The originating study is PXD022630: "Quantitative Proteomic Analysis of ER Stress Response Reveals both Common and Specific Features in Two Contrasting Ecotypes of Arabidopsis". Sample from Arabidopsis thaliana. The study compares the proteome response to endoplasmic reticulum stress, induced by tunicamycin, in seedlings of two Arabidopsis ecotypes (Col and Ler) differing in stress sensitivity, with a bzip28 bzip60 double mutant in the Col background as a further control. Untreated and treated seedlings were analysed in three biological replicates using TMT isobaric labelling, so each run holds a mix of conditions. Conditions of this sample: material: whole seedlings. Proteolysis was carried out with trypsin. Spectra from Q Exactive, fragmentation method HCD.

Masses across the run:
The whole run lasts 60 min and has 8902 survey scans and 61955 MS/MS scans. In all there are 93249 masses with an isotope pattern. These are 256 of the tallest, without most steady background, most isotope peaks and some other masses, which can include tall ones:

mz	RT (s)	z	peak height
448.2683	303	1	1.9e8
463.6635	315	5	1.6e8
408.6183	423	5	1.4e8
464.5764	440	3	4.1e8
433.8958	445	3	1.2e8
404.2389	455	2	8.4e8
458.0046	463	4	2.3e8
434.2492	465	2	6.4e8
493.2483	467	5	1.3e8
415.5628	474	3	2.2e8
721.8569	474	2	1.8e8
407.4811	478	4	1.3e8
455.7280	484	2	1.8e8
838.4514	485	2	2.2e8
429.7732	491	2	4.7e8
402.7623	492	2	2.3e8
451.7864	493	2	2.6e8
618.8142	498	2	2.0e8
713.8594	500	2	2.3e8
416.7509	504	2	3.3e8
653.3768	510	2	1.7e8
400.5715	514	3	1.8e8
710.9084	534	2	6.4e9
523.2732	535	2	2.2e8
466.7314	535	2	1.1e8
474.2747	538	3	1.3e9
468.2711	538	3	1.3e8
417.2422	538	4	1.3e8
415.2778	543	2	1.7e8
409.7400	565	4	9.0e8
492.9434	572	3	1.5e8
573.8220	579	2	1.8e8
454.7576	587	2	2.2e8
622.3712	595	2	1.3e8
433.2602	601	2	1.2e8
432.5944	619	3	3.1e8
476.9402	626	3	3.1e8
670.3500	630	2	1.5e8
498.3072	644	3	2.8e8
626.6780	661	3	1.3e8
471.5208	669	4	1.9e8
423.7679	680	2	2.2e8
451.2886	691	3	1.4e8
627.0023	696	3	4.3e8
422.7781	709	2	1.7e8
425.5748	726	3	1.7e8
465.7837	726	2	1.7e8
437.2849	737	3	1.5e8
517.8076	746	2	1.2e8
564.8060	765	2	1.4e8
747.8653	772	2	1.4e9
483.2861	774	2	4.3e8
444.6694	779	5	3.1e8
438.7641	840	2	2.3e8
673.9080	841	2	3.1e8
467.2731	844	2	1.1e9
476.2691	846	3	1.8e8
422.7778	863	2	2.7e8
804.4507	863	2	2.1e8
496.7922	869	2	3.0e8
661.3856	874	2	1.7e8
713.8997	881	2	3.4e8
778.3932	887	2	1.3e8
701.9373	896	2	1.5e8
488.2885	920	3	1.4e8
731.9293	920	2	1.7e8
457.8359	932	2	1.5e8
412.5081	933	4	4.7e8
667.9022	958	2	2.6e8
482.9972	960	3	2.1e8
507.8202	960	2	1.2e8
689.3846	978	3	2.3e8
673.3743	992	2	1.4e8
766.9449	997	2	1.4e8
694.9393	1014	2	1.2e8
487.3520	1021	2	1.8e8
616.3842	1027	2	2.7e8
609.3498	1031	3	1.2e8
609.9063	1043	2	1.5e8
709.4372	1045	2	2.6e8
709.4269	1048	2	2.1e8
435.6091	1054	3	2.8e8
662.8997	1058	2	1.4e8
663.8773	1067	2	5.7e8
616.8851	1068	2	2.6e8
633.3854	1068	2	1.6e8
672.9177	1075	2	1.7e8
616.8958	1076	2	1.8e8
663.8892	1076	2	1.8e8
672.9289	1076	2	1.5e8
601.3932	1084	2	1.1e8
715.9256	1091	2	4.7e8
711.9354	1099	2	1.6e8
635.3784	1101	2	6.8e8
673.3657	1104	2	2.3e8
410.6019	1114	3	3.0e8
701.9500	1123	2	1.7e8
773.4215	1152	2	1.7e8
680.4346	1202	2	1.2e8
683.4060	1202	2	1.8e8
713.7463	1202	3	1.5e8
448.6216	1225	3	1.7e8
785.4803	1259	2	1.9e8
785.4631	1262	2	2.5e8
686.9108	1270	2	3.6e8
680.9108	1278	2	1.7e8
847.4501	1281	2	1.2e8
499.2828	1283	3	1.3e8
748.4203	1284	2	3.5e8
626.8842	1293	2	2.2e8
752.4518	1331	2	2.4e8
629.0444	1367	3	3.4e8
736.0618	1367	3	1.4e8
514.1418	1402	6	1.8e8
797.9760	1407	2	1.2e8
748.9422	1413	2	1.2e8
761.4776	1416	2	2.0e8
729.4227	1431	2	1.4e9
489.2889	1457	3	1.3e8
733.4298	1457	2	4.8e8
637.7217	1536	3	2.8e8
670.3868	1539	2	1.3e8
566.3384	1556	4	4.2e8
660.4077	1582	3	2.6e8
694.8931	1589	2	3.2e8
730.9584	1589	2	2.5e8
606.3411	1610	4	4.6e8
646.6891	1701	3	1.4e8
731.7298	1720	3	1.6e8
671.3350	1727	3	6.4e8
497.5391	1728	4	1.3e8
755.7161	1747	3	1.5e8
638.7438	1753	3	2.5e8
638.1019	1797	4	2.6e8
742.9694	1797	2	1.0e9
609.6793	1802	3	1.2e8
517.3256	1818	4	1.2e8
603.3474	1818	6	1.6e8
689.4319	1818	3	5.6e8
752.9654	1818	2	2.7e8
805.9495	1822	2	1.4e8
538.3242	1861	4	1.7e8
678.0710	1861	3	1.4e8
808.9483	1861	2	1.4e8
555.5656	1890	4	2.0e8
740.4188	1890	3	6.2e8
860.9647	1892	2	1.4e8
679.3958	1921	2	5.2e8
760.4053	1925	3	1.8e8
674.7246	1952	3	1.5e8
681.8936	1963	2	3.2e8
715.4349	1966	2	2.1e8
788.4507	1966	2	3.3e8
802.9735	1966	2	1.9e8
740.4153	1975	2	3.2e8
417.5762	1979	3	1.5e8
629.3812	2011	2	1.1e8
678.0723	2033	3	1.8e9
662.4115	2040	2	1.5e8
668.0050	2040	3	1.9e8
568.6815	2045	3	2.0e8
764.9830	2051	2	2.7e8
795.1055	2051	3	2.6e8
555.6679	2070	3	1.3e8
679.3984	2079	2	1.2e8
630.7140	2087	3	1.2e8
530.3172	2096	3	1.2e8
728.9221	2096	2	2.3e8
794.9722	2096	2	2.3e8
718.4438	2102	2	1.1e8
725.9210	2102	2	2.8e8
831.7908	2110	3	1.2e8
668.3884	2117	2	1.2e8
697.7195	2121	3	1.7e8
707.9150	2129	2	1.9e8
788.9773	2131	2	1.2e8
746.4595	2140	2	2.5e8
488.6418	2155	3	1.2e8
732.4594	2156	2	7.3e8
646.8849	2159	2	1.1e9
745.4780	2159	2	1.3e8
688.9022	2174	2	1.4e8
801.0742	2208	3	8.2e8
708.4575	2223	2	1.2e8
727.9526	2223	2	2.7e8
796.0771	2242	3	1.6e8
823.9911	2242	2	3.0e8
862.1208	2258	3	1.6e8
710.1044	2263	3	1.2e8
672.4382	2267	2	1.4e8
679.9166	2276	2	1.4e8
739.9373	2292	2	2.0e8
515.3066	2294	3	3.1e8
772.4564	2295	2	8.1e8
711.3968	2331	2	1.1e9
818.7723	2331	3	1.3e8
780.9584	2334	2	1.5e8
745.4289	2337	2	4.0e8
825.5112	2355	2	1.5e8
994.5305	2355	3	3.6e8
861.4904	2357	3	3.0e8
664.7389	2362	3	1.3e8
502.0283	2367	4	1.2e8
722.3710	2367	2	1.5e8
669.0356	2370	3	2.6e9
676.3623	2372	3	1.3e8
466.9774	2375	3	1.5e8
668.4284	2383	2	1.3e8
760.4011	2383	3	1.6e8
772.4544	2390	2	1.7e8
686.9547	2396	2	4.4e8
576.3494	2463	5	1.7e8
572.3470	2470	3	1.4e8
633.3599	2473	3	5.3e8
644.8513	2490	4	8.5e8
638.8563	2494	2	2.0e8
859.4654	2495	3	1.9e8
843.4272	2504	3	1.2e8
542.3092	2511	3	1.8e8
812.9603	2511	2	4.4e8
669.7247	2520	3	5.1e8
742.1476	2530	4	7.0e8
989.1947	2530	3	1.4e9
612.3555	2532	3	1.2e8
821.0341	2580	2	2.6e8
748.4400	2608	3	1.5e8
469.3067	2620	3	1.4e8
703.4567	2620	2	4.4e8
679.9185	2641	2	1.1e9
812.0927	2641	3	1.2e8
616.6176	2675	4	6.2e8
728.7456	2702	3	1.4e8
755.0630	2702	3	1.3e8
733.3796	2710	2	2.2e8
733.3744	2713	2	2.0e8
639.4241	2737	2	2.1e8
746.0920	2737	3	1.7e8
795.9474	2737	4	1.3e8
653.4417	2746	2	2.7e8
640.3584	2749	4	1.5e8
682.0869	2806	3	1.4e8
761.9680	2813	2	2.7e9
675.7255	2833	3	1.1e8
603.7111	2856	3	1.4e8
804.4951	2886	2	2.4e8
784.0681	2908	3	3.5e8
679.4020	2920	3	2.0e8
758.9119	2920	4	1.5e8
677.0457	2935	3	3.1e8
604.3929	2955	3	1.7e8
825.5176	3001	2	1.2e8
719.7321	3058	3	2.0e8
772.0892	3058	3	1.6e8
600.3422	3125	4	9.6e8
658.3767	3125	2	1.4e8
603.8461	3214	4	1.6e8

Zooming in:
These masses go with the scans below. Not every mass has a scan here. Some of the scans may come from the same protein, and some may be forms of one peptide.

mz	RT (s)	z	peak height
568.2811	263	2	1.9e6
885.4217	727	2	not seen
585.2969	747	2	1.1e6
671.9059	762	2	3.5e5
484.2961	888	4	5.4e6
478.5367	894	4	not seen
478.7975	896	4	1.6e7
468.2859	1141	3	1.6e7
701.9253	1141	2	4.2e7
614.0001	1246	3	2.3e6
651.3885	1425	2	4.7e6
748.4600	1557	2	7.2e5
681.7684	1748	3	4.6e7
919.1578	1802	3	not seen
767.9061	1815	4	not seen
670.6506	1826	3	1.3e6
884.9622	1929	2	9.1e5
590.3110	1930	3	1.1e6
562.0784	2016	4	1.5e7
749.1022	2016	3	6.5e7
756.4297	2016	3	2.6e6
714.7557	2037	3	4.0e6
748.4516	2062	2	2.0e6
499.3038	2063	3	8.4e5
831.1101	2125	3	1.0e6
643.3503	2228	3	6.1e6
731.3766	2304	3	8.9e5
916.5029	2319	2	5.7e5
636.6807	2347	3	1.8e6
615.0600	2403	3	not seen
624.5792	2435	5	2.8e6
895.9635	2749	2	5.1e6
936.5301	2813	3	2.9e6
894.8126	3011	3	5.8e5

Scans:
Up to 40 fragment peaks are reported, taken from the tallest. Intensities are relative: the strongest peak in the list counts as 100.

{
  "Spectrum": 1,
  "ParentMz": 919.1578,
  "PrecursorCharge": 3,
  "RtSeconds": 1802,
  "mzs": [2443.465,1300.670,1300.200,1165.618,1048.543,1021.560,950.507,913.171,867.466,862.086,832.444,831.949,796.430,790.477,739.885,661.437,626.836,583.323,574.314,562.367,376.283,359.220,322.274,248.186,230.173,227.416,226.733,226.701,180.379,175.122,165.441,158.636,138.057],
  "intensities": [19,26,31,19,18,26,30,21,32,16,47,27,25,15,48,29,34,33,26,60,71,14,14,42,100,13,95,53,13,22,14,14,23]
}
Fragment matches: no ion series assigned
Best candidate: no reliable match

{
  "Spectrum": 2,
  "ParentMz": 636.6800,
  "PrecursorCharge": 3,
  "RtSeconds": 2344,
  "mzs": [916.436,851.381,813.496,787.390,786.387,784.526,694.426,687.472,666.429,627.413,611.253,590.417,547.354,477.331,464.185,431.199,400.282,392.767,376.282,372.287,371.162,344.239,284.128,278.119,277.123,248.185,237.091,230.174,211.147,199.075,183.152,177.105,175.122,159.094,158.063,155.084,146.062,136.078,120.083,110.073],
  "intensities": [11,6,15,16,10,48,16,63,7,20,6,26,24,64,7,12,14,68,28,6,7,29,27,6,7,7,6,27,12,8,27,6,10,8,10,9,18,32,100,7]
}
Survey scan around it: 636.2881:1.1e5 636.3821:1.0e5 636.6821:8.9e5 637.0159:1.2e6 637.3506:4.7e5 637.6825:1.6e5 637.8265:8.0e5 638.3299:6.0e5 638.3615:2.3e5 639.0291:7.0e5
Fragment matches: [(376.282, "y(1)"), (477.331, "y(2)"), (590.417, "y(3)"), (687.472, "y(4)"), (344.239, "y(4)^2+"), (784.526, "y(5)"), (392.767, "y(5)^2+"), (371.162, "b(4)"), (199.075, "b(2)-H2O"), (155.084, "int PG"), (183.152, "int LP-CO"), (211.147, "int LP"), (277.123, "int EF"), (278.119, "int YN"), (284.128, "int PGE"), (431.199, "int PGEF"), (120.083, "imm F"), (136.078, "imm Y"), (230.174, "whole tag")]
Best candidate: (ac)-SSPGEFYNSLPPITK(tmt) (probable, 90%)

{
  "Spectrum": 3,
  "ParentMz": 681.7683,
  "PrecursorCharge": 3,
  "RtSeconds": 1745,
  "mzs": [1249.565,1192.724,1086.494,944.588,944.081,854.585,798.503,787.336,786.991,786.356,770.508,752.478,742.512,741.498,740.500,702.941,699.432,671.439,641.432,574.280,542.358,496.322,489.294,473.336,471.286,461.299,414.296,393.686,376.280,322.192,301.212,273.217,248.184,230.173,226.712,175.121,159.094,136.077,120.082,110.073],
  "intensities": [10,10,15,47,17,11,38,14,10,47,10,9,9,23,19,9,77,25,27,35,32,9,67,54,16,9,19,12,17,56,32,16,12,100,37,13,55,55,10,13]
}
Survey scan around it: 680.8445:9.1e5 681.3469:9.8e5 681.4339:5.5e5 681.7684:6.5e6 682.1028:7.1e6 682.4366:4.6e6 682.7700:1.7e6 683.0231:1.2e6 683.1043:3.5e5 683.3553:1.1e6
Fragment matches: [(376.280, "y(1)"), (473.336, "y(2)"), (301.212, "b(1)"), (414.296, "b(2)"), (542.358, "b(3)"), (641.432, "b(4)"), (740.500, "b(5)"), (273.217, "a(1)"), (230.173, "whole tag")]
Best candidate: (tmt)-ALQVVLAEC(cam)K(tmt)PK(tmt) (secure, 99%)

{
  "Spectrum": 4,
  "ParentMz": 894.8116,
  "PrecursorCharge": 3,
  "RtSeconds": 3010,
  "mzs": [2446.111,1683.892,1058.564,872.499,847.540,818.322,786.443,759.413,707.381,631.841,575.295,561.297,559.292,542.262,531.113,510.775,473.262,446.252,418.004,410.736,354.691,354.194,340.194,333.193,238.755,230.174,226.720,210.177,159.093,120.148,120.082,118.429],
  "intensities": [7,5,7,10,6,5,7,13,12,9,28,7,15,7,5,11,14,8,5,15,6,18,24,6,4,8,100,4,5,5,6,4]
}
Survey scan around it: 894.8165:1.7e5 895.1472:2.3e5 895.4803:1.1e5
Fragment matches: [(333.193, "y(3)"), (559.292, "y(5)"), (759.413, "y(7)"), (872.499, "y(8)"), (1058.564, "y(9)"), (473.262, "b(2)"), (707.381, "b(4)"), (354.194, "b(4)^2+"), (410.736, "b(5)^2+"), (446.252, "b(6)^2+"), (510.775, "b(7)^2+"), (575.295, "b(8)^2+"), (631.841, "b(9)^2+"), (542.262, "y(5)-NH3"), (340.194, "int LPE"), (120.082, "imm F"), (159.093, "imm W"), (230.174, "whole tag"), (354.691, "b(4)^2+ M+1")]
Best candidate: (tmt)-ENPHIAEELFSQWLSLPETGR (secure, 99%)

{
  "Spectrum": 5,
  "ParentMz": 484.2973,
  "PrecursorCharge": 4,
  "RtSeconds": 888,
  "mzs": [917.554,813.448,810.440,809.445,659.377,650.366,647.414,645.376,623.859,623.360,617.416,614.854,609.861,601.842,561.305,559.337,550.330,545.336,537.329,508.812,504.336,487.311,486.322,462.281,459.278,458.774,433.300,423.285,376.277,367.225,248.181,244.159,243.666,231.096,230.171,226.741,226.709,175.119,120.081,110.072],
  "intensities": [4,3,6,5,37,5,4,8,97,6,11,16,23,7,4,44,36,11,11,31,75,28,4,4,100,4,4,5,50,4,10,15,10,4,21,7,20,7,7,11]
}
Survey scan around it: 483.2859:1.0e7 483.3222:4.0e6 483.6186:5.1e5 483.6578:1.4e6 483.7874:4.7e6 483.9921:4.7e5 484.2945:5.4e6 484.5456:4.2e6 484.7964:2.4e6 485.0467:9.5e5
Fragment matches: [(376.277, "y(1)"), (504.336, "y(2)"), (617.416, "y(3)"), (917.554, "b(4)"), (459.278, "b(4)^2+"), (508.812, "b(5)^2+"), (559.337, "b(6)^2+"), (623.859, "b(7)^2+"), (659.377, "b(8)^2+"), (486.322, "y(2)-H2O"), (487.311, "y(2)-NH3"), (244.159, "y(2)-NH3^2+"), (550.330, "b(6)-H2O^2+"), (614.854, "b(7)-H2O^2+"), (650.366, "b(8)-H2O^2+"), (231.096, "int TE"), (230.171, "whole tag")]
Best candidate: (tmt)-K(tmt)NTDVTEAIQK(tmt) (secure, 99%)

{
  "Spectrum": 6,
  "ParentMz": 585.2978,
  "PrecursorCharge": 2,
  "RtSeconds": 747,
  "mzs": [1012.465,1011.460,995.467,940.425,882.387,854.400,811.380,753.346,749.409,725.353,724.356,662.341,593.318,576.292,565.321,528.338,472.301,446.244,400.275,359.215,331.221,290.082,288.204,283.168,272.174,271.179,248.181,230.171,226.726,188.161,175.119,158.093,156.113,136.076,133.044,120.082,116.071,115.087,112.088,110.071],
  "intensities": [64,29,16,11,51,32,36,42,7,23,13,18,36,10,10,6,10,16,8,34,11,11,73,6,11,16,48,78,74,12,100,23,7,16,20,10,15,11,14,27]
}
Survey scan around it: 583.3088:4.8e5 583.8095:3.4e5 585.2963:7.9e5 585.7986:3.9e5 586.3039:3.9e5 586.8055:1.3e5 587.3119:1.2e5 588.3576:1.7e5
Fragment matches: [(175.119, "y(1)"), (288.204, "y(2)"), (724.356, "y(5)"), (811.380, "y(6)"), (359.215, "b(1)"), (446.244, "b(2)"), (593.318, "b(3)"), (753.346, "b(4)"), (882.387, "b(5)"), (995.467, "b(6)"), (158.093, "y(1)-NH3"), (271.179, "y(2)-NH3"), (331.221, "a(1)"), (565.321, "a(3)"), (725.353, "a(4)"), (854.400, "a(5)"), (576.292, "precursor-H2O^2+"), (290.082, "int C(cam)E"), (112.088, "imm R-NH3"), (120.082, "imm F"), (133.044, "imm C(cam)"), (230.171, "whole tag")]
Best candidate: (tmt)-ESFC(cam)EIR (probable, 90%)

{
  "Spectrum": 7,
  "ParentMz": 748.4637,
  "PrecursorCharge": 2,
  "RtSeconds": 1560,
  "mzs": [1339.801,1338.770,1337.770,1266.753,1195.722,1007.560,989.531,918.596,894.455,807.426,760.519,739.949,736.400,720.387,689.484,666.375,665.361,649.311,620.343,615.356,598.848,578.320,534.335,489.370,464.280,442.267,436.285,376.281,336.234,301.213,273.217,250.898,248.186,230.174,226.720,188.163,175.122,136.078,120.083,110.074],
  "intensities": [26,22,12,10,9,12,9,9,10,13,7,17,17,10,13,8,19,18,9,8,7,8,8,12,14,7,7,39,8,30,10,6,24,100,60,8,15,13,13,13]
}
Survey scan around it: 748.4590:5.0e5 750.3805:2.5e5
Fragment matches: [(376.281, "y(1)"), (489.370, "y(2)"), (689.484, "y(4)"), (760.519, "y(5)"), (918.596, "y(7)"), (1195.722, "y(9)"), (301.213, "b(1)"), (464.280, "b(2)"), (578.320, "b(3)"), (665.361, "b(4)"), (736.400, "b(5)"), (807.426, "b(6)"), (894.455, "b(7)"), (1007.560, "b(8)"), (989.531, "b(8)-H2O"), (273.217, "a(1)"), (436.285, "a(2)"), (739.949, "precursor-NH3^2+"), (136.078, "imm Y"), (230.174, "whole tag"), (666.375, "b(4) M+1")]
Best candidate: (tmt)-AYNSAASLLK(tmt) (secure, 99%)

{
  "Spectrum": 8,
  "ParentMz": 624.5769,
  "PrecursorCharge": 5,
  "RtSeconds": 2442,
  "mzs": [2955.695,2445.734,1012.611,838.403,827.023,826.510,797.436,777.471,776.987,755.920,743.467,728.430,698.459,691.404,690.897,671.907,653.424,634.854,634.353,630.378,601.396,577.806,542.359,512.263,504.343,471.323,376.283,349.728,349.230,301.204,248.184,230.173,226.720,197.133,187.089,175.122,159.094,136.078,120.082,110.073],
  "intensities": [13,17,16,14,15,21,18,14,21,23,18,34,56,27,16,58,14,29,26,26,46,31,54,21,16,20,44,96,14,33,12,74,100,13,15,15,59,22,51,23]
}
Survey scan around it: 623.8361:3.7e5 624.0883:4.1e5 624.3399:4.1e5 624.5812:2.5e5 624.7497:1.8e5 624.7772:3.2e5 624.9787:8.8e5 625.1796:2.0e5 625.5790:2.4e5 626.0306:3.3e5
Fragment matches: [(376.283, "y(1)"), (504.343, "y(2)"), (601.396, "y(3)"), (698.459, "y(4)"), (349.728, "y(4)^2+"), (471.323, "b(3)"), (542.359, "b(4)"), (728.430, "b(5)"), (671.907, "b(9)^2+"), (776.987, "b(11)^2+"), (826.510, "b(12)^2+"), (159.094, "imm W"), (230.173, "whole tag"), (827.023, "b(12)^2+ M+1")]
Best candidate: (tmt)-AAVAWEAGK(tmt)PLVIEEVEVAPPQK(tmt) (secure, 99%)

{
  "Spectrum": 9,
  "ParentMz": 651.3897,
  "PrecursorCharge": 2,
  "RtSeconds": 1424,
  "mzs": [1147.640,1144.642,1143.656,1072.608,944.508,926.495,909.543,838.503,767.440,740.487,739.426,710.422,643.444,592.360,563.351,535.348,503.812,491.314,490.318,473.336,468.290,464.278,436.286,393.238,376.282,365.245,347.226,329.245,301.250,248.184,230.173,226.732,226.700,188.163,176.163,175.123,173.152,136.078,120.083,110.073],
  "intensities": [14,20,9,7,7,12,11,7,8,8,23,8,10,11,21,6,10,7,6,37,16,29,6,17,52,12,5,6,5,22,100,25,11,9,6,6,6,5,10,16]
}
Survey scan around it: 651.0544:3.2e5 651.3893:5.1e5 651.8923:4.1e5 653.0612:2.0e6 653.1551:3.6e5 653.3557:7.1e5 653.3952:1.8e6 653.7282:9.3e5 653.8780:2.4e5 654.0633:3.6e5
Fragment matches: [(376.282, "y(1)"), (491.314, "y(2)"), (592.360, "y(3)"), (739.426, "y(4)"), (838.503, "y(5)"), (909.543, "y(6)"), (393.238, "b(1)"), (464.278, "b(2)"), (563.351, "b(3)"), (710.422, "b(4)"), (926.495, "b(6)"), (365.245, "a(1)"), (436.286, "a(2)"), (535.348, "a(3)"), (120.083, "imm F"), (136.078, "imm Y"), (230.173, "whole tag")]
Best candidate: (tmt)-YAVFTDK(tmt) (secure, 99%)

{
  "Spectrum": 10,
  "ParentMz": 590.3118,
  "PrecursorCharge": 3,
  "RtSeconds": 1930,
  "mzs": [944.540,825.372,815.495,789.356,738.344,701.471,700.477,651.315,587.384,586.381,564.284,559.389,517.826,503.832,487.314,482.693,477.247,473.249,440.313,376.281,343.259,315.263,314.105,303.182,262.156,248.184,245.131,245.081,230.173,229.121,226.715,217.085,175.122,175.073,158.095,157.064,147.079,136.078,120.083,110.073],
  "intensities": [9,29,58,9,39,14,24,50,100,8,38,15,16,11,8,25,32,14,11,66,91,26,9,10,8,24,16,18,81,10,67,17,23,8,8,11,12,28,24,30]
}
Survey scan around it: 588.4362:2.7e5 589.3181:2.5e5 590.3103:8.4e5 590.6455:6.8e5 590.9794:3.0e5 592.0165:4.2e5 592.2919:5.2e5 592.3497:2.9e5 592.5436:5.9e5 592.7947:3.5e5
Fragment matches: [(175.122, "y(1)"), (262.156, "y(2)"), (477.247, "y(5)"), (564.284, "y(6)"), (651.315, "y(7)"), (738.344, "y(8)"), (825.372, "y(9)"), (343.259, "b(1)"), (440.313, "b(2)"), (587.384, "b(3)"), (700.477, "b(4)"), (815.495, "b(5)"), (944.540, "b(6)"), (158.095, "y(1)-NH3"), (245.131, "y(2)-NH3"), (315.263, "a(1)"), (559.389, "a(3)"), (147.079, "int SS-CO"), (157.064, "int SS-H2O"), (175.073, "int SS"), (217.085, "int ES"), (229.121, "int LD"), (245.081, "int DE"), (473.249, "int PFLD"), (120.083, "imm F"), (230.173, "whole tag"), (701.471, "b(4) M+1")]
Best candidate: (tmt)-IPFLDESSSSGSASR (secure, 99%)

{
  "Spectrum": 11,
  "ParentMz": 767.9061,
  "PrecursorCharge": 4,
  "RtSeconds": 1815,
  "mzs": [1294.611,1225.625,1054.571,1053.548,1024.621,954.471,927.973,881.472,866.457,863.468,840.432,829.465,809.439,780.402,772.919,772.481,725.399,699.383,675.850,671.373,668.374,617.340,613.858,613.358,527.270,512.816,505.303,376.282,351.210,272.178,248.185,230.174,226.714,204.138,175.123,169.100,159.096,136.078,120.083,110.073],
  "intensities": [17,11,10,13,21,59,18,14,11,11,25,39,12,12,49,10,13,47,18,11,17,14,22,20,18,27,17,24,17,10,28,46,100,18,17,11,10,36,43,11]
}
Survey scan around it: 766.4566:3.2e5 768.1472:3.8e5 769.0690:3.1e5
Fragment matches: [(175.123, "y(1)"), (272.178, "y(2)"), (1024.621, "y(7)"), (512.816, "y(7)^2+"), (613.358, "y(9)^2+"), (699.383, "y(11)^2+"), (772.919, "y(12)^2+"), (829.465, "y(13)^2+"), (505.303, "b(2)"), (668.374, "b(3)"), (725.399, "b(4)"), (840.432, "b(5)"), (954.471, "b(6)"), (1053.548, "b(7)"), (1294.611, "b(10)-H2O"), (120.083, "imm F"), (136.078, "imm Y"), (230.174, "whole tag"), (613.858, "y(9)^2+ M+1")]
Best candidate: (tmt)-QFYGDNVGDSVLFGDSNPSNPK(tmt)PR (secure, 99%)

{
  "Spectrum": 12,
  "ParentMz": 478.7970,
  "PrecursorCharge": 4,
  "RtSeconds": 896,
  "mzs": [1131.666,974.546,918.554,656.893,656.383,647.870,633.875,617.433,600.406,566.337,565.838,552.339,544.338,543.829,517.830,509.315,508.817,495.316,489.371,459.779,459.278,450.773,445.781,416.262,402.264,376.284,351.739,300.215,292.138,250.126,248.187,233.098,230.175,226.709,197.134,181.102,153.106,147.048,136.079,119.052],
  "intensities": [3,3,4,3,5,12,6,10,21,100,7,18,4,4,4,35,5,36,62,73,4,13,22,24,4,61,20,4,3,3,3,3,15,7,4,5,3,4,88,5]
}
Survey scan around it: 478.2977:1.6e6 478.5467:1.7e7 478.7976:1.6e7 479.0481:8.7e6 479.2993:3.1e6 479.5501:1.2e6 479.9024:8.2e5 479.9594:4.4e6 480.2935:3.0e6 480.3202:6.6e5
Fragment matches: [(376.284, "y(1)"), (489.371, "y(2)"), (617.433, "y(3)"), (351.739, "b(2)^2+"), (416.262, "b(3)^2+"), (918.554, "b(4)"), (459.779, "b(4)^2+"), (509.315, "b(5)^2+"), (1131.666, "b(6)"), (566.337, "b(6)^2+"), (647.870, "b(7)^2+"), (600.406, "y(3)-NH3"), (450.773, "b(4)-H2O^2+"), (292.138, "int YQ"), (136.079, "imm Y"), (230.175, "whole tag")]
Best candidate: (tmt)-K(tmt)DESVNYQLK(tmt) picked at isotope +1 (secure, 99%)

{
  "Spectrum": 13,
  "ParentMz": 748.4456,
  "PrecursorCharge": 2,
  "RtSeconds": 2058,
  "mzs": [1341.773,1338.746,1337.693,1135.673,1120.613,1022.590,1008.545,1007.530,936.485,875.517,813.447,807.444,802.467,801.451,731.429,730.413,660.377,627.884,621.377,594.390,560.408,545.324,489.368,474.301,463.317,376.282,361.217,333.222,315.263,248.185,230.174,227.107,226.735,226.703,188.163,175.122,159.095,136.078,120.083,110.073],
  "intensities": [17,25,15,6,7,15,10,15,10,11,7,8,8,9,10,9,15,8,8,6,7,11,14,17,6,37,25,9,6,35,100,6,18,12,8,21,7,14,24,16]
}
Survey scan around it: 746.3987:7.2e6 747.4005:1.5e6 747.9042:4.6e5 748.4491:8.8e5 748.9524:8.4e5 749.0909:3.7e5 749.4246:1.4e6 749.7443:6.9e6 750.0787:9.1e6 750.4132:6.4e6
Fragment matches: [(376.282, "y(1)"), (489.368, "y(2)"), (560.408, "y(3)"), (875.517, "y(6)"), (1022.590, "y(7)"), (1135.673, "y(8)"), (361.217, "b(1)"), (474.301, "b(2)"), (621.377, "b(3)"), (807.444, "b(5)"), (936.485, "b(6)"), (1007.530, "b(7)"), (1120.613, "b(8)"), (660.377, "b(4)-H2O"), (333.222, "a(1)"), (120.083, "imm F"), (230.174, "whole tag"), (1008.545, "b(7) M+1")]
Best candidate: (tmt)-MIFGEEALK(tmt) (secure, 99%)

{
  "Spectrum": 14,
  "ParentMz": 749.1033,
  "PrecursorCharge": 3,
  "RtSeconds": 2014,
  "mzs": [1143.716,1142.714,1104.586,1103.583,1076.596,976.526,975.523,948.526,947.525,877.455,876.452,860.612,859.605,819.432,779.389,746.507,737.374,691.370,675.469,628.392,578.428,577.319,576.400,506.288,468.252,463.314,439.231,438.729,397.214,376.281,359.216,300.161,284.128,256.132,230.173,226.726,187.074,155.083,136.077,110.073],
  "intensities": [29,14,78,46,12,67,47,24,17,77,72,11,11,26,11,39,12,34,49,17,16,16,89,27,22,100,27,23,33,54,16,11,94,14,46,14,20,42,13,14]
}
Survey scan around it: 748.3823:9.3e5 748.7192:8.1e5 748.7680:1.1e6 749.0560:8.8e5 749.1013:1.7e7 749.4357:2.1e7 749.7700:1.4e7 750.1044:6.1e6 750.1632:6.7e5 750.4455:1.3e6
Fragment matches: [(376.281, "y(1)"), (463.314, "y(2)"), (576.400, "y(3)"), (675.469, "y(4)"), (746.507, "y(5)"), (1142.714, "y(9)"), (359.216, "b(1)"), (506.288, "b(2)"), (691.370, "b(4)"), (819.432, "b(5)"), (876.452, "b(6)"), (975.523, "b(7)"), (1103.583, "b(8)"), (947.525, "a(7)"), (155.083, "int PG"), (187.074, "int GE"), (284.128, "int PGE"), (300.161, "int GEL"), (397.214, "int PGEL"), (468.252, "int PGELA"), (230.173, "whole tag"), (877.455, "b(6) M+1")]
Best candidate: (tmt)-EFANQGVQPGELAVISK(tmt) (secure, 99%)

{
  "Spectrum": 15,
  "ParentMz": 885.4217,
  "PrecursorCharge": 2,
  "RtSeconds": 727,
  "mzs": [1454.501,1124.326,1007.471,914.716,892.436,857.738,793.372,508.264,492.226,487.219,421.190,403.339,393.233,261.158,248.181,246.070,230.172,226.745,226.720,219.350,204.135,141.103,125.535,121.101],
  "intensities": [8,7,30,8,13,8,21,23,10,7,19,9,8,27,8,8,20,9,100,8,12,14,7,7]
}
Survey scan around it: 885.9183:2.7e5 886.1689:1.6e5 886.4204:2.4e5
Fragment matches: no ion series assigned
Best candidate: no reliable match

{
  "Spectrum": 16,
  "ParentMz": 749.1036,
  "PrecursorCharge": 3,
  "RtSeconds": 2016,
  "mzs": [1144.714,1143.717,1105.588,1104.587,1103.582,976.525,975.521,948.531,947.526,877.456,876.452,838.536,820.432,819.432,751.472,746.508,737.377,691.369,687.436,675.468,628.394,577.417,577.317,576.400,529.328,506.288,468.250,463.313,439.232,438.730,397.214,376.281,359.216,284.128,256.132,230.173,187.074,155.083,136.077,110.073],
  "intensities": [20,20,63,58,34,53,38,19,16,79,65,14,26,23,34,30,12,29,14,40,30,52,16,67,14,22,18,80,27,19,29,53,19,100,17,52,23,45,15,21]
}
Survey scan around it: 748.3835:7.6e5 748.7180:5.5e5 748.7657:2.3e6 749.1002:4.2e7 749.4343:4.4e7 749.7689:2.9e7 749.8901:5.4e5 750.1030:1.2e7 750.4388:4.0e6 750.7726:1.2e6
The same precursor as scan 14 and at about the same time. The peaks in common include that scan's b(6), b(7), b(8), y(1), y(2), y(3), y(4) and y(5).
Fragment matches: [(376.281, "y(1)"), (463.313, "y(2)"), (576.400, "y(3)"), (675.468, "y(4)"), (746.508, "y(5)"), (359.216, "b(1)"), (506.288, "b(2)"), (691.369, "b(4)"), (819.432, "b(5)"), (876.452, "b(6)"), (975.521, "b(7)"), (1103.582, "b(8)"), (947.526, "a(7)"), (284.128, "int PGE"), (397.214, "int PGEL"), (468.250, "int PGELA"), (230.173, "whole tag"), (948.531, "a(7) M+1")]
Best candidate: (tmt)-EFANQGVQPGELAVISK(tmt) (secure, 99%)

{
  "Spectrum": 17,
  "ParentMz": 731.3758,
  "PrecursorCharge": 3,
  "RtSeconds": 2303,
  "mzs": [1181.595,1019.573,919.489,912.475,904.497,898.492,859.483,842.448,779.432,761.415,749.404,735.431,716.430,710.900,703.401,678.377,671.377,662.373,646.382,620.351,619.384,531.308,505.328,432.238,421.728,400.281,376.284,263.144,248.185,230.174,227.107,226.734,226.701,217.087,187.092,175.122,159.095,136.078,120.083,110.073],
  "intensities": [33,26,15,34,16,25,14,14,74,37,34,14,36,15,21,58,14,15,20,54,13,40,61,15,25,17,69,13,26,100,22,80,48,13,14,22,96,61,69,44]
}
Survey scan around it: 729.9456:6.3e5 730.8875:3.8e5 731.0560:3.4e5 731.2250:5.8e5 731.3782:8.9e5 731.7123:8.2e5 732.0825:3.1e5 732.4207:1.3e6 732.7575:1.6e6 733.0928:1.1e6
Fragment matches: [(376.284, "y(1)"), (505.328, "y(2)"), (620.351, "y(3)"), (749.404, "y(4)"), (912.475, "y(5)"), (432.238, "b(2)"), (531.308, "b(3)"), (678.377, "b(4)"), (779.432, "b(5)"), (1181.595, "b(8)"), (761.415, "b(5)-H2O"), (217.087, "int TD"), (263.144, "int VY"), (120.083, "imm F"), (136.078, "imm Y"), (159.095, "imm W"), (230.174, "whole tag")]
Best candidate: (tmt)-DSVFTWTDVYEDEK(tmt) (secure, 99%)

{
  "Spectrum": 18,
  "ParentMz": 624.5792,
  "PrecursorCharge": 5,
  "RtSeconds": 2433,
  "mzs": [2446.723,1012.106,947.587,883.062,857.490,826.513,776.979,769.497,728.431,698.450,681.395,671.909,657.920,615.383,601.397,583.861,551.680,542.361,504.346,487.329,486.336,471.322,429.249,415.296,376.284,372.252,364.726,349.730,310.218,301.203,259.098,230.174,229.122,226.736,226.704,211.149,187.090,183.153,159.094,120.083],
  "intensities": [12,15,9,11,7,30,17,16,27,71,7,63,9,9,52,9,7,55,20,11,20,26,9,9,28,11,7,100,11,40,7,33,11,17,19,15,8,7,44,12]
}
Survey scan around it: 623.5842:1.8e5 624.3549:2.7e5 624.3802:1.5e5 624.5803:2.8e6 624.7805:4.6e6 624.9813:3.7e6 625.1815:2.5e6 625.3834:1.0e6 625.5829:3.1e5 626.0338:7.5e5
Same precursor as scan 8 and at about the same time. Recurring here: scan 8's b(9)^2+, b(11)^2+, b(12)^2+, y(1), y(2), y(3), y(4) and y(4)^2+.
Fragment matches: [(376.284, "y(1)"), (504.346, "y(2)"), (601.397, "y(3)"), (698.450, "y(4)"), (349.730, "y(4)^2+"), (769.497, "y(5)"), (372.252, "b(2)"), (471.322, "b(3)"), (542.361, "b(4)"), (728.431, "b(5)"), (857.490, "b(6)"), (671.909, "b(9)^2+"), (776.979, "b(11)^2+"), (826.513, "b(12)^2+"), (883.062, "b(13)^2+"), (947.587, "b(14)^2+"), (1012.106, "b(15)^2+"), (486.336, "y(2)-H2O"), (183.153, "int PL-CO"), (211.149, "int PL"), (229.122, "int EV"), (259.098, "int EE"), (310.218, "int PLV"), (415.296, "int GK(tmt)"), (615.383, "int EAGK(tmt)"), (681.395, "int PLVIEE"), (159.094, "imm W"), (230.174, "whole tag")]
Best candidate: (tmt)-AAVAWEAGK(tmt)PLVIEEVEVAPPQK(tmt) (secure, 99%)

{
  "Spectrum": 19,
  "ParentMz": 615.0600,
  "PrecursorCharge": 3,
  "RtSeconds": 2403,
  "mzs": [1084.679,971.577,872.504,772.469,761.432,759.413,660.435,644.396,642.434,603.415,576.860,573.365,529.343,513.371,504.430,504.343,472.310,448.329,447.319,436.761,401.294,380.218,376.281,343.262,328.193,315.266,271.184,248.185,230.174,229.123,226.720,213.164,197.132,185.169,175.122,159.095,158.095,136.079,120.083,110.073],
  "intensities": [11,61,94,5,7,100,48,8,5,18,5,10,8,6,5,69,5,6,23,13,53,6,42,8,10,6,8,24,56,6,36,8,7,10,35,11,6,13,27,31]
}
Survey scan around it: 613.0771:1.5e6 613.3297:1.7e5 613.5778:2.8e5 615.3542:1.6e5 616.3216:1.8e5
Fragment matches: [(376.281, "y(1)"), (447.319, "y(2)"), (504.343, "y(3)"), (603.415, "y(4)"), (660.435, "y(5)"), (573.365, "b(3)"), (644.396, "b(4)"), (759.413, "b(5)"), (872.504, "b(6)"), (971.577, "b(7)"), (1084.679, "b(8)"), (185.169, "int IV-CO"), (213.164, "int IV"), (229.123, "int DI"), (328.193, "int DIV"), (230.174, "whole tag"), (448.329, "y(2) M+1")]
Best candidate: (tmt)-TLEADIVIVGVGAK(tmt) (secure, 99%)

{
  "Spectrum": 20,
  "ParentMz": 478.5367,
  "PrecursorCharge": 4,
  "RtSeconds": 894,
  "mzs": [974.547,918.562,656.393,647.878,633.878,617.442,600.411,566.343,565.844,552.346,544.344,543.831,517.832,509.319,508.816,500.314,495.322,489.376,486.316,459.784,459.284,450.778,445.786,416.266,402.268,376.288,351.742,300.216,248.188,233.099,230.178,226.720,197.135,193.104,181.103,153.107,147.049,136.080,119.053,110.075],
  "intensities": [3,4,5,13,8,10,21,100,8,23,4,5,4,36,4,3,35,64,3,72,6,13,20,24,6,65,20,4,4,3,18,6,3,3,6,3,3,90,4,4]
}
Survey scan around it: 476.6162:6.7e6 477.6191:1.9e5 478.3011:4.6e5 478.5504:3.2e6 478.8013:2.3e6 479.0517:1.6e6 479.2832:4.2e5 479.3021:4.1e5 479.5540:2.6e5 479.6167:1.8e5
Fragment matches: [(376.288, "y(1)"), (489.376, "y(2)"), (617.442, "y(3)"), (351.742, "b(2)^2+"), (416.266, "b(3)^2+"), (918.562, "b(4)"), (459.784, "b(4)^2+"), (509.319, "b(5)^2+"), (566.343, "b(6)^2+"), (647.878, "b(7)^2+"), (600.411, "y(3)-NH3"), (450.778, "b(4)-H2O^2+"), (500.314, "b(5)-H2O^2+"), (136.080, "imm Y"), (230.178, "whole tag")]
Best candidate: (tmt)-K(tmt)DESVNYQLK(tmt) (secure, 99%)

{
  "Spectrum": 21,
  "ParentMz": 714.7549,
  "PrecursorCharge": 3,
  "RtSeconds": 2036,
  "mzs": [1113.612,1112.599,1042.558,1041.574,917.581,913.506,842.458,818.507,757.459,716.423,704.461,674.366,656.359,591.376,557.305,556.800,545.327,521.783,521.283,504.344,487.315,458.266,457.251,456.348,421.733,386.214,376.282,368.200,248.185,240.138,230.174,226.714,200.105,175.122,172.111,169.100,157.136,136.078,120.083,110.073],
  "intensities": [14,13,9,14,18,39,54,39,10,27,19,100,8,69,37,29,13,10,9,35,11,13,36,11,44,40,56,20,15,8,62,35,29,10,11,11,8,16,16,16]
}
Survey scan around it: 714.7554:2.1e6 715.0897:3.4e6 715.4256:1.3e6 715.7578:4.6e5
Fragment matches: [(376.282, "y(1)"), (504.344, "y(2)"), (591.376, "y(3)"), (704.461, "y(4)"), (818.507, "y(5)"), (917.581, "y(6)"), (545.327, "b(3)"), (674.366, "b(4)"), (842.458, "b(6)"), (913.506, "b(7)"), (1041.574, "b(8)"), (1112.599, "b(9)"), (487.315, "y(2)-NH3"), (656.359, "b(4)-H2O"), (169.100, "int PA"), (172.111, "int AQ-CO"), (200.105, "int AQ"), (240.138, "int PAA"), (368.200, "int PAAQ"), (230.174, "whole tag"), (1113.612, "b(9) M+1")]
Best candidate: (tmt)-EVSEPAAQALVNLSQK(tmt) (secure, 99%)

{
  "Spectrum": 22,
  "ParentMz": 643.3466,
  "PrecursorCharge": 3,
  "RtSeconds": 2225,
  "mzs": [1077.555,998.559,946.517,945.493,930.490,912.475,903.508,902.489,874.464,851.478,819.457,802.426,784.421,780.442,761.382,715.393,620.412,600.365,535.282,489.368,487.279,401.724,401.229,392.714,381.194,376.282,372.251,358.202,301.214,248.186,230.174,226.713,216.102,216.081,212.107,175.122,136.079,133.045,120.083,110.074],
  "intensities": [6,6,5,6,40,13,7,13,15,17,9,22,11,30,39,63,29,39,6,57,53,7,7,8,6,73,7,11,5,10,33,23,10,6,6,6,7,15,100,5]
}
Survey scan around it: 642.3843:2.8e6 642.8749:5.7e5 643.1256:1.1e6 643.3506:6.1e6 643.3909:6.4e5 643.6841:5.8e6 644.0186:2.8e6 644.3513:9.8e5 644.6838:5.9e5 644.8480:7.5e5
Fragment matches: [(376.282, "y(1)"), (489.368, "y(2)"), (620.412, "y(3)"), (780.442, "y(4)"), (851.478, "y(5)"), (998.559, "y(6)"), (301.214, "b(1)"), (372.251, "b(2)"), (487.279, "b(3)"), (600.365, "b(4)"), (715.393, "b(5)"), (802.426, "b(6)"), (930.490, "b(7)"), (1077.555, "b(8)"), (784.421, "b(6)-H2O"), (912.475, "b(7)-H2O"), (902.489, "a(7)"), (216.102, "int SQ"), (120.083, "imm F"), (133.045, "imm C(cam)"), (230.174, "whole tag")]
Best candidate: (tmt)-AADLDSQFAC(cam)MLK(tmt) (secure, 99%)

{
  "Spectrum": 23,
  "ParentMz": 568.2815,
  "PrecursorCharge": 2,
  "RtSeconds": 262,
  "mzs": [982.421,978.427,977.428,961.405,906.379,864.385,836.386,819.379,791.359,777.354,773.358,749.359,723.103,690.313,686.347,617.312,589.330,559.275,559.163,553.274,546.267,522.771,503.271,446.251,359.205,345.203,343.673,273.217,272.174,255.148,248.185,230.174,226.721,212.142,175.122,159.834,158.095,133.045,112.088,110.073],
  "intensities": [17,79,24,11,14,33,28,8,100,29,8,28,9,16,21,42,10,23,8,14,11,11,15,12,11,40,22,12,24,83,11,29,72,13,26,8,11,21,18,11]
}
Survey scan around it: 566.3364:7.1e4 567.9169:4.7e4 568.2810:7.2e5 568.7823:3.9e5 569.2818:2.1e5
Fragment matches: [(175.122, "y(1)"), (272.174, "y(2)"), (359.205, "y(3)"), (690.313, "y(6)"), (791.359, "y(7)"), (345.203, "b(1)"), (446.251, "b(2)"), (503.271, "b(3)"), (617.312, "b(4)"), (777.354, "b(5)"), (864.385, "b(6)"), (158.095, "y(1)-NH3"), (255.148, "y(2)-NH3"), (773.358, "y(7)-H2O"), (589.330, "a(4)"), (749.359, "a(5)"), (836.386, "a(6)"), (559.275, "precursor-H2O^2+"), (112.088, "imm R-NH3"), (133.045, "imm C(cam)"), (230.174, "whole tag")]
Best candidate: (tmt)-DTGNC(cam)SPR (secure, 99%)

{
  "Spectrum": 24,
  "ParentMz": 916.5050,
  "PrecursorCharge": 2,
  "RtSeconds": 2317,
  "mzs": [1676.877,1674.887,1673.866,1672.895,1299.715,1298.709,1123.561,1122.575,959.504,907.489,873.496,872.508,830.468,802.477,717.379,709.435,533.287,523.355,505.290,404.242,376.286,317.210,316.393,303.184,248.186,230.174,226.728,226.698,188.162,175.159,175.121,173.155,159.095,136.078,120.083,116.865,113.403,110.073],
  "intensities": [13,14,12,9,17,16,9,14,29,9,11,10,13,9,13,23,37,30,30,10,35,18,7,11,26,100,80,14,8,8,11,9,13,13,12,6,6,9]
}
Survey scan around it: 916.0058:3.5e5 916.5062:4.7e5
Fragment matches: [(376.286, "y(1)"), (523.355, "y(2)"), (709.435, "y(3)"), (872.508, "y(4)"), (1298.709, "y(8)"), (317.210, "b(1)"), (404.242, "b(2)"), (533.287, "b(3)"), (717.379, "b(5)"), (830.468, "b(6)"), (959.504, "b(7)"), (1122.575, "b(8)"), (505.290, "a(3)"), (802.477, "a(6)"), (907.489, "precursor-NH3^2+"), (120.083, "imm F"), (136.078, "imm Y"), (159.095, "imm W"), (230.174, "whole tag"), (1123.561, "b(8) M+1"), (1299.715, "y(8) M+1")]
Best candidate: (tmt)-SSEPSLEYWFK(tmt) picked at isotope +1 (secure, 99%)

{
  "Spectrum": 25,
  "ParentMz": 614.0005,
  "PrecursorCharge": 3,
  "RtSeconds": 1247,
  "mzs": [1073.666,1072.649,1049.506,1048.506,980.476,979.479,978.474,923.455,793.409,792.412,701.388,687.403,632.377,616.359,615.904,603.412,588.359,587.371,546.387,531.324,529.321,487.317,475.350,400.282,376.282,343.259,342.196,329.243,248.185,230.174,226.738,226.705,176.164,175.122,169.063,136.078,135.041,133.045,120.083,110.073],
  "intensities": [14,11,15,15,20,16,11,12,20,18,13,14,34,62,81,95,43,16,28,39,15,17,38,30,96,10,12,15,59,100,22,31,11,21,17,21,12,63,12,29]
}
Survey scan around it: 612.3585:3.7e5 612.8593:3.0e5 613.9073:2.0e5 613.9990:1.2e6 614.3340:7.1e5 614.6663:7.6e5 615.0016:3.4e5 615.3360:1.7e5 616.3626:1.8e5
Fragment matches: [(376.282, "y(1)"), (475.350, "y(2)"), (546.387, "y(3)"), (603.412, "y(4)"), (329.243, "b(1)"), (400.282, "b(2)"), (531.324, "b(3)"), (632.377, "b(4)"), (792.412, "b(5)"), (978.474, "b(7)"), (133.045, "imm C(cam)"), (230.174, "whole tag")]
Best candidate: (tmt)-VAMTC(cam)EGC(cam)VGAVK(tmt) (secure, 99%)

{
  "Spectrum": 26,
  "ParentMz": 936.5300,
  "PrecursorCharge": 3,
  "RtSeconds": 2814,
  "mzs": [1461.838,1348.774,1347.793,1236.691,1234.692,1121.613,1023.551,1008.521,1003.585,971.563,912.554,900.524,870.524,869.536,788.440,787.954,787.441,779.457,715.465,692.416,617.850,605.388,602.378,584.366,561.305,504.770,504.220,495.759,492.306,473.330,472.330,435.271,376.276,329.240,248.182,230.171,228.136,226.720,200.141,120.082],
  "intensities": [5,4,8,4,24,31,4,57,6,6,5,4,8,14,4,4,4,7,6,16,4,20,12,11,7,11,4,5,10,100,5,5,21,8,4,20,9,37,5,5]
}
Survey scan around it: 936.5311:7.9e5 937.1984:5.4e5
Fragment matches: [(376.276, "y(1)"), (473.330, "y(2)"), (602.378, "y(3)"), (715.465, "y(4)"), (787.441, "y(11)^2+"), (900.524, "y(13)^2+"), (329.240, "b(1)"), (492.306, "b(2)"), (605.388, "b(3)"), (692.416, "b(4)"), (779.457, "b(5)"), (1008.521, "b(7)"), (1121.613, "b(8)"), (1234.692, "b(9)"), (1347.793, "b(10)"), (1461.838, "b(11)"), (584.366, "y(3)-H2O"), (912.554, "y(6)-CH4SO"), (200.141, "int LN-CO"), (228.136, "int LN"), (504.220, "int EM(ox)NL"), (230.171, "whole tag"), (787.954, "y(11)^2+ M+1"), (1348.774, "b(10) M+1")]
Best candidate: (tmt)-VYLSSNDLLLNLQEM(ox)NLEPK(tmt) (secure, 99%)

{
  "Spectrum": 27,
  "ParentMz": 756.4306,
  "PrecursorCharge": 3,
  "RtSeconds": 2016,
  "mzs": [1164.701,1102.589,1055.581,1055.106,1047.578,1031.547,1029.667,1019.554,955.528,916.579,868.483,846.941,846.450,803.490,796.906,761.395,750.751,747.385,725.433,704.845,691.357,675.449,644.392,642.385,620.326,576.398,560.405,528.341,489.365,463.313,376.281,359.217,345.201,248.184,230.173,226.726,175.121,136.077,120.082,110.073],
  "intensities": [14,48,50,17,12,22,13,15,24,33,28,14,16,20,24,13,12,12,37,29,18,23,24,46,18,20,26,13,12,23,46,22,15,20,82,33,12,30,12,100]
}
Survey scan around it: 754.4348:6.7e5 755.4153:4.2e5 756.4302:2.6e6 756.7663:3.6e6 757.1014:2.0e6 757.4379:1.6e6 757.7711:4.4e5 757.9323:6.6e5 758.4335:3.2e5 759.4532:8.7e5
Fragment matches: [(376.281, "y(1)"), (463.313, "y(2)"), (576.398, "y(3)"), (1164.701, "y(9)"), (359.217, "b(1)"), (750.751, "precursor-NH3^3+"), (120.082, "imm F"), (230.173, "whole tag")]
Best candidate: (tmt)-EFANQGVQPGELAVISK(tmt) and a sodium ion in place of a proton (+21.982 Da), position not fixed by the fragments (uncertain, 40%); another sequence or form (uncertain, 60%)

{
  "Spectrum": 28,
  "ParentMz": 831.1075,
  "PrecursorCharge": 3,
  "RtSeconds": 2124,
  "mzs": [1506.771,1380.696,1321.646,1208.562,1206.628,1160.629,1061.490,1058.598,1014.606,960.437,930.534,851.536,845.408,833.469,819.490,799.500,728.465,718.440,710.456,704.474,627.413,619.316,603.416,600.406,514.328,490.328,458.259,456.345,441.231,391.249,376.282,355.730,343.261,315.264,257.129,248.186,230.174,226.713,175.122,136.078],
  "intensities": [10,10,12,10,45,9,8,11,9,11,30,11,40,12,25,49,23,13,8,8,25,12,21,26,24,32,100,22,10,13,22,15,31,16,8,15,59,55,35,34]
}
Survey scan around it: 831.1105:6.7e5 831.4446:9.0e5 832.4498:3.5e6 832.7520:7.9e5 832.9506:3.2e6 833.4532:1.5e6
Fragment matches: [(376.282, "y(1)"), (490.328, "y(2)"), (603.416, "y(3)"), (718.440, "y(4)"), (833.469, "y(5)"), (514.328, "b(3)"), (627.413, "b(4)"), (728.465, "b(5)"), (799.500, "b(6)"), (930.534, "b(7)"), (1058.598, "b(8)"), (710.456, "b(5)-H2O"), (230.174, "whole tag")]
Best candidate: (tmt)-GNLITAMQQVDEEDDINK(tmt) (secure, 99%)
Probable second peptide in the scan: (tmt)-LIGSPPGYVGYTEGGQLTEAVR, charge 3, m/z 831.79; its peaks: y(1) 175.122, b(2) 456.345, b(4) 600.406, b(7) 851.536, b(8) 1014.606, y(13) 1380.696

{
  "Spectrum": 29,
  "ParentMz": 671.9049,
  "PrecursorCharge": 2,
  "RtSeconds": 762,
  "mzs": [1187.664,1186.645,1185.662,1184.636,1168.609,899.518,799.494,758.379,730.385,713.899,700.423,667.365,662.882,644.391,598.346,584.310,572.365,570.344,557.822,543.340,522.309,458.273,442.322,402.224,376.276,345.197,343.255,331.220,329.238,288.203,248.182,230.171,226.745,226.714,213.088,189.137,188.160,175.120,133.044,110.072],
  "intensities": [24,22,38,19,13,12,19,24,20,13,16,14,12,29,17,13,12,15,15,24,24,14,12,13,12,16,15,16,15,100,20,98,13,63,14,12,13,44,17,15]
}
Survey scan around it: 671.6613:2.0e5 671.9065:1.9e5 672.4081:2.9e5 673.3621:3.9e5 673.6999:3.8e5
Fragment matches: no ion series assigned
Best candidate: unassigned

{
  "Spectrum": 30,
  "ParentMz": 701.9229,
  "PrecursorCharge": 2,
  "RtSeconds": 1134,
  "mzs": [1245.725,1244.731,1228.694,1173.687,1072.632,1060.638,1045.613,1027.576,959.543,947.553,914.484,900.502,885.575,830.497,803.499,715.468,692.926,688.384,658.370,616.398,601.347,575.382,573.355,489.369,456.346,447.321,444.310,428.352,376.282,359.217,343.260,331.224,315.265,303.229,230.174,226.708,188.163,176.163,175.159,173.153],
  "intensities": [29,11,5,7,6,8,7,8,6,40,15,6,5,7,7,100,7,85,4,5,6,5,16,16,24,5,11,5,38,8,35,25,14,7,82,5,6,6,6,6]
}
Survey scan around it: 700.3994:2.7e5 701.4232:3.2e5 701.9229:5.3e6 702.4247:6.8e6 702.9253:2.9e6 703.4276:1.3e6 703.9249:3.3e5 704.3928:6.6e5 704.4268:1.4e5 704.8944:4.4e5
Fragment matches: [(376.282, "y(1)"), (489.369, "y(2)"), (715.468, "y(4)"), (830.497, "y(5)"), (959.543, "y(6)"), (1072.632, "y(7)"), (331.224, "b(1)"), (444.310, "b(2)"), (573.355, "b(3)"), (688.384, "b(4)"), (914.484, "b(6)"), (1027.576, "b(7)"), (303.229, "a(1)"), (692.926, "precursor-H2O^2+"), (230.174, "whole tag")]
Best candidate: (tmt)-TIEDPEIK(tmt) (secure, 99%)

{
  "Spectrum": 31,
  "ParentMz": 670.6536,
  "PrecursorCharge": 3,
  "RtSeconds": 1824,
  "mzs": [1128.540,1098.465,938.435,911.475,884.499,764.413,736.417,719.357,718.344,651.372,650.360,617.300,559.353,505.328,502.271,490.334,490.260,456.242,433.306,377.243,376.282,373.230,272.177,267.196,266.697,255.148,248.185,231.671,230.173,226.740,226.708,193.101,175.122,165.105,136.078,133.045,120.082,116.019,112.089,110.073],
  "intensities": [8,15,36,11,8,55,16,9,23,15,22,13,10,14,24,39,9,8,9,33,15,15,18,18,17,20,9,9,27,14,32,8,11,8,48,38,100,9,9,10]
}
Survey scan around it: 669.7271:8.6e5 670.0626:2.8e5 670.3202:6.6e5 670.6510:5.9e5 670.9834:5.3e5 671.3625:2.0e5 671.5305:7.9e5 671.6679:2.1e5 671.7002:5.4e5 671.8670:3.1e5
Fragment matches: [(175.122, "y(1)"), (272.177, "y(2)"), (373.230, "y(3)"), (502.271, "y(4)"), (617.300, "y(5)"), (718.344, "y(6)"), (938.435, "y(8)"), (1098.465, "y(9)"), (377.243, "b(1)"), (490.334, "b(2)"), (650.360, "b(3)"), (764.413, "b(4)"), (911.475, "b(5)"), (1128.540, "b(7)"), (255.148, "y(2)-NH3"), (736.417, "a(4)"), (112.089, "imm R-NH3"), (120.082, "imm F"), (133.045, "imm C(cam)"), (136.078, "imm Y"), (230.173, "whole tag"), (651.372, "b(3) M+1"), (719.357, "y(6) M+1")]
Best candidate: (tmt)-FIC(cam)NFC(cam)GYTDETPR picked at isotope +1 (secure, 99%)

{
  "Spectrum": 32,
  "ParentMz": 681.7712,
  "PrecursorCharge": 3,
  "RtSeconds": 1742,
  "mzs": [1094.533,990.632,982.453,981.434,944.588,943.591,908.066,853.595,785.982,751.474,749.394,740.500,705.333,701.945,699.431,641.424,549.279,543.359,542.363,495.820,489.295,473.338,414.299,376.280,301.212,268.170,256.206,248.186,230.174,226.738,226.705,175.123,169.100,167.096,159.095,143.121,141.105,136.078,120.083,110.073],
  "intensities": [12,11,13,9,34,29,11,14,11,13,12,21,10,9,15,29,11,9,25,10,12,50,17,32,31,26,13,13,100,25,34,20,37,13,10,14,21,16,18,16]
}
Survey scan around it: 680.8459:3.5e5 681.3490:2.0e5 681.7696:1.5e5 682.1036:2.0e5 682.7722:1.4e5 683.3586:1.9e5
The same precursor as scan 3 and at about the same time. Shared peaks include scan 3's b(1), b(2), b(3), b(4), b(5), y(1) and y(2).
Fragment matches: [(376.280, "y(1)"), (473.338, "y(2)"), (990.632, "y(4)"), (495.820, "y(4)^2+"), (701.945, "y(8)^2+"), (751.474, "y(9)^2+"), (301.212, "b(1)"), (414.299, "b(2)"), (542.363, "b(3)"), (641.424, "b(4)"), (740.500, "b(5)"), (853.595, "b(6)"), (785.982, "b(10)^2+"), (230.174, "whole tag"), (543.359, "b(3) M+1")]
Best candidate: (tmt)-ALQVVLAEC(cam)K(tmt)PK(tmt) (secure, 99%)

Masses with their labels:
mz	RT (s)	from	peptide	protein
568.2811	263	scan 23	(tmt)-DTGNC(cam)SPR	SEC24C
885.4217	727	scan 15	unlabelled	-
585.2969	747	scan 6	(tmt)-ESFC(cam)EIR	ARP9
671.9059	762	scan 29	unlabelled	-
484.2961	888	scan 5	(tmt)-K(tmt)NTDVTEAIQK(tmt)	EBP1
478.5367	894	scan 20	(tmt)-K(tmt)DESVNYQLK(tmt)	EBP1
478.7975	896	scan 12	(tmt)-K(tmt)DESVNYQLK(tmt) picked at isotope +1	EBP1
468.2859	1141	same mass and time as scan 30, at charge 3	(tmt)-TIEDPEIK(tmt)	EBP1
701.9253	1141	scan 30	(tmt)-TIEDPEIK(tmt)	EBP1
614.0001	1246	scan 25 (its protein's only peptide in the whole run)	(tmt)-VAMTC(cam)EGC(cam)VGAVK(tmt)	ATX1 (rests on one peptide)
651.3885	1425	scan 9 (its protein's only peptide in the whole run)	(tmt)-YAVFTDK(tmt)	rpl23-A (rests on one peptide)
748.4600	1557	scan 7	(tmt)-AYNSAASLLK(tmt)	ARP9
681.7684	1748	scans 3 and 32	(tmt)-ALQVVLAEC(cam)K(tmt)PK(tmt)	EBP1
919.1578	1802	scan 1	unlabelled	-
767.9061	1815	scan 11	(tmt)-QFYGDNVGDSVLFGDSNPSNPK(tmt)PR	MDAR1
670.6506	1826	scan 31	(tmt)-FIC(cam)NFC(cam)GYTDETPR picked at isotope +1	SEC24C
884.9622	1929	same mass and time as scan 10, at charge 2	(tmt)-IPFLDESSSSGSASR	a variant or close relative of ARP9
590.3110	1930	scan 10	(tmt)-IPFLDESSSSGSASR	a variant or close relative of ARP9
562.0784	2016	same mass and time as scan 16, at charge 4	(tmt)-EFANQGVQPGELAVISK(tmt)	MDAR1
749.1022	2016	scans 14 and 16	(tmt)-EFANQGVQPGELAVISK(tmt)	MDAR1
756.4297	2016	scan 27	(tmt)-EFANQGVQPGELAVISK(tmt) plus a sodium ion in place of a proton (+21.982 Da), site not determined (only a guess)	MDAR1, if the peptide is right
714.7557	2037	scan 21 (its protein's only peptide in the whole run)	(tmt)-EVSEPAAQALVNLSQK(tmt)	Protein HGH1 homolog (F4HUI7) (rests on one peptide)
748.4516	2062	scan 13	(tmt)-MIFGEEALK(tmt)	ARP9
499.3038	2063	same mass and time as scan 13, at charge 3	(tmt)-MIFGEEALK(tmt)	ARP9
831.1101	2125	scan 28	(tmt)-GNLITAMQQVDEEDDINK(tmt)	B''ALPHA
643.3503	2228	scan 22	(tmt)-AADLDSQFAC(cam)MLK(tmt)	SEC24C
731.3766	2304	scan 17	(tmt)-DSVFTWTDVYEDEK(tmt)	ARP9
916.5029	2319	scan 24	(tmt)-SSEPSLEYWFK(tmt) picked at isotope +1	B''ALPHA (or a close relative)
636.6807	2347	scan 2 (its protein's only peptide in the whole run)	(ac)-SSPGEFYNSLPPITK(tmt)	DER1 (rests on one peptide)
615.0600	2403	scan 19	(tmt)-TLEADIVIVGVGAK(tmt)	MDAR1
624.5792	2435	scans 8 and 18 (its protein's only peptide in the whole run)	(tmt)-AAVAWEAGK(tmt)PLVIEEVEVAPPQK(tmt)	ADH1 (rests on one peptide)
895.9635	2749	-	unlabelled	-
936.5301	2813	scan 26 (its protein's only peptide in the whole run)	(tmt)-VYLSSNDLLLNLQEM(ox)NLEPK(tmt)	PHB2 (rests on one peptide)
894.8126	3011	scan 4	(tmt)-ENPHIAEELFSQWLSLPETGR	B''ALPHA

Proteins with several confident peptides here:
- Scans 3, 5, 12, 20, 30 and 32: 4 peptides of ERBB-3 BINDING PROTEIN 1 (EBP1, Q96327). These scans cover residues 33-44, 161-171, 247-256 and 342-349 of its 392 residues.
- Scans 4, 24 and 28: 3 peptides of Serine/threonine protein phosphatase 2A regulatory subunit B''alpha (B''ALPHA, Q9XGR4). These scans cover residues 29-49, 292-309 and 390-400 of its 538 residues. 1 of the peptides could also come from a close relative.
- Scans 6, 7, 10, 13 and 17: 5 peptides of Actin-related protein 9 (ARP9, Q9LSW2) or of its close relatives.
- Scans 11, 14, 16 and 19: 3 peptides of Monodehydroascorbate reductase 1, peroxisomal (MDAR1, Q9LFA3). These scans cover residues 23-39, 249-262 and 357-380 of its 434 residues. Scan 27 may belong here too.
- Scans 22, 23 and 31: 3 peptides of Protein transport protein SEC24 C (SEC24C, Q9M081). These scans cover residues 370-377, 450-463 and 828-840 of its 1080 residues.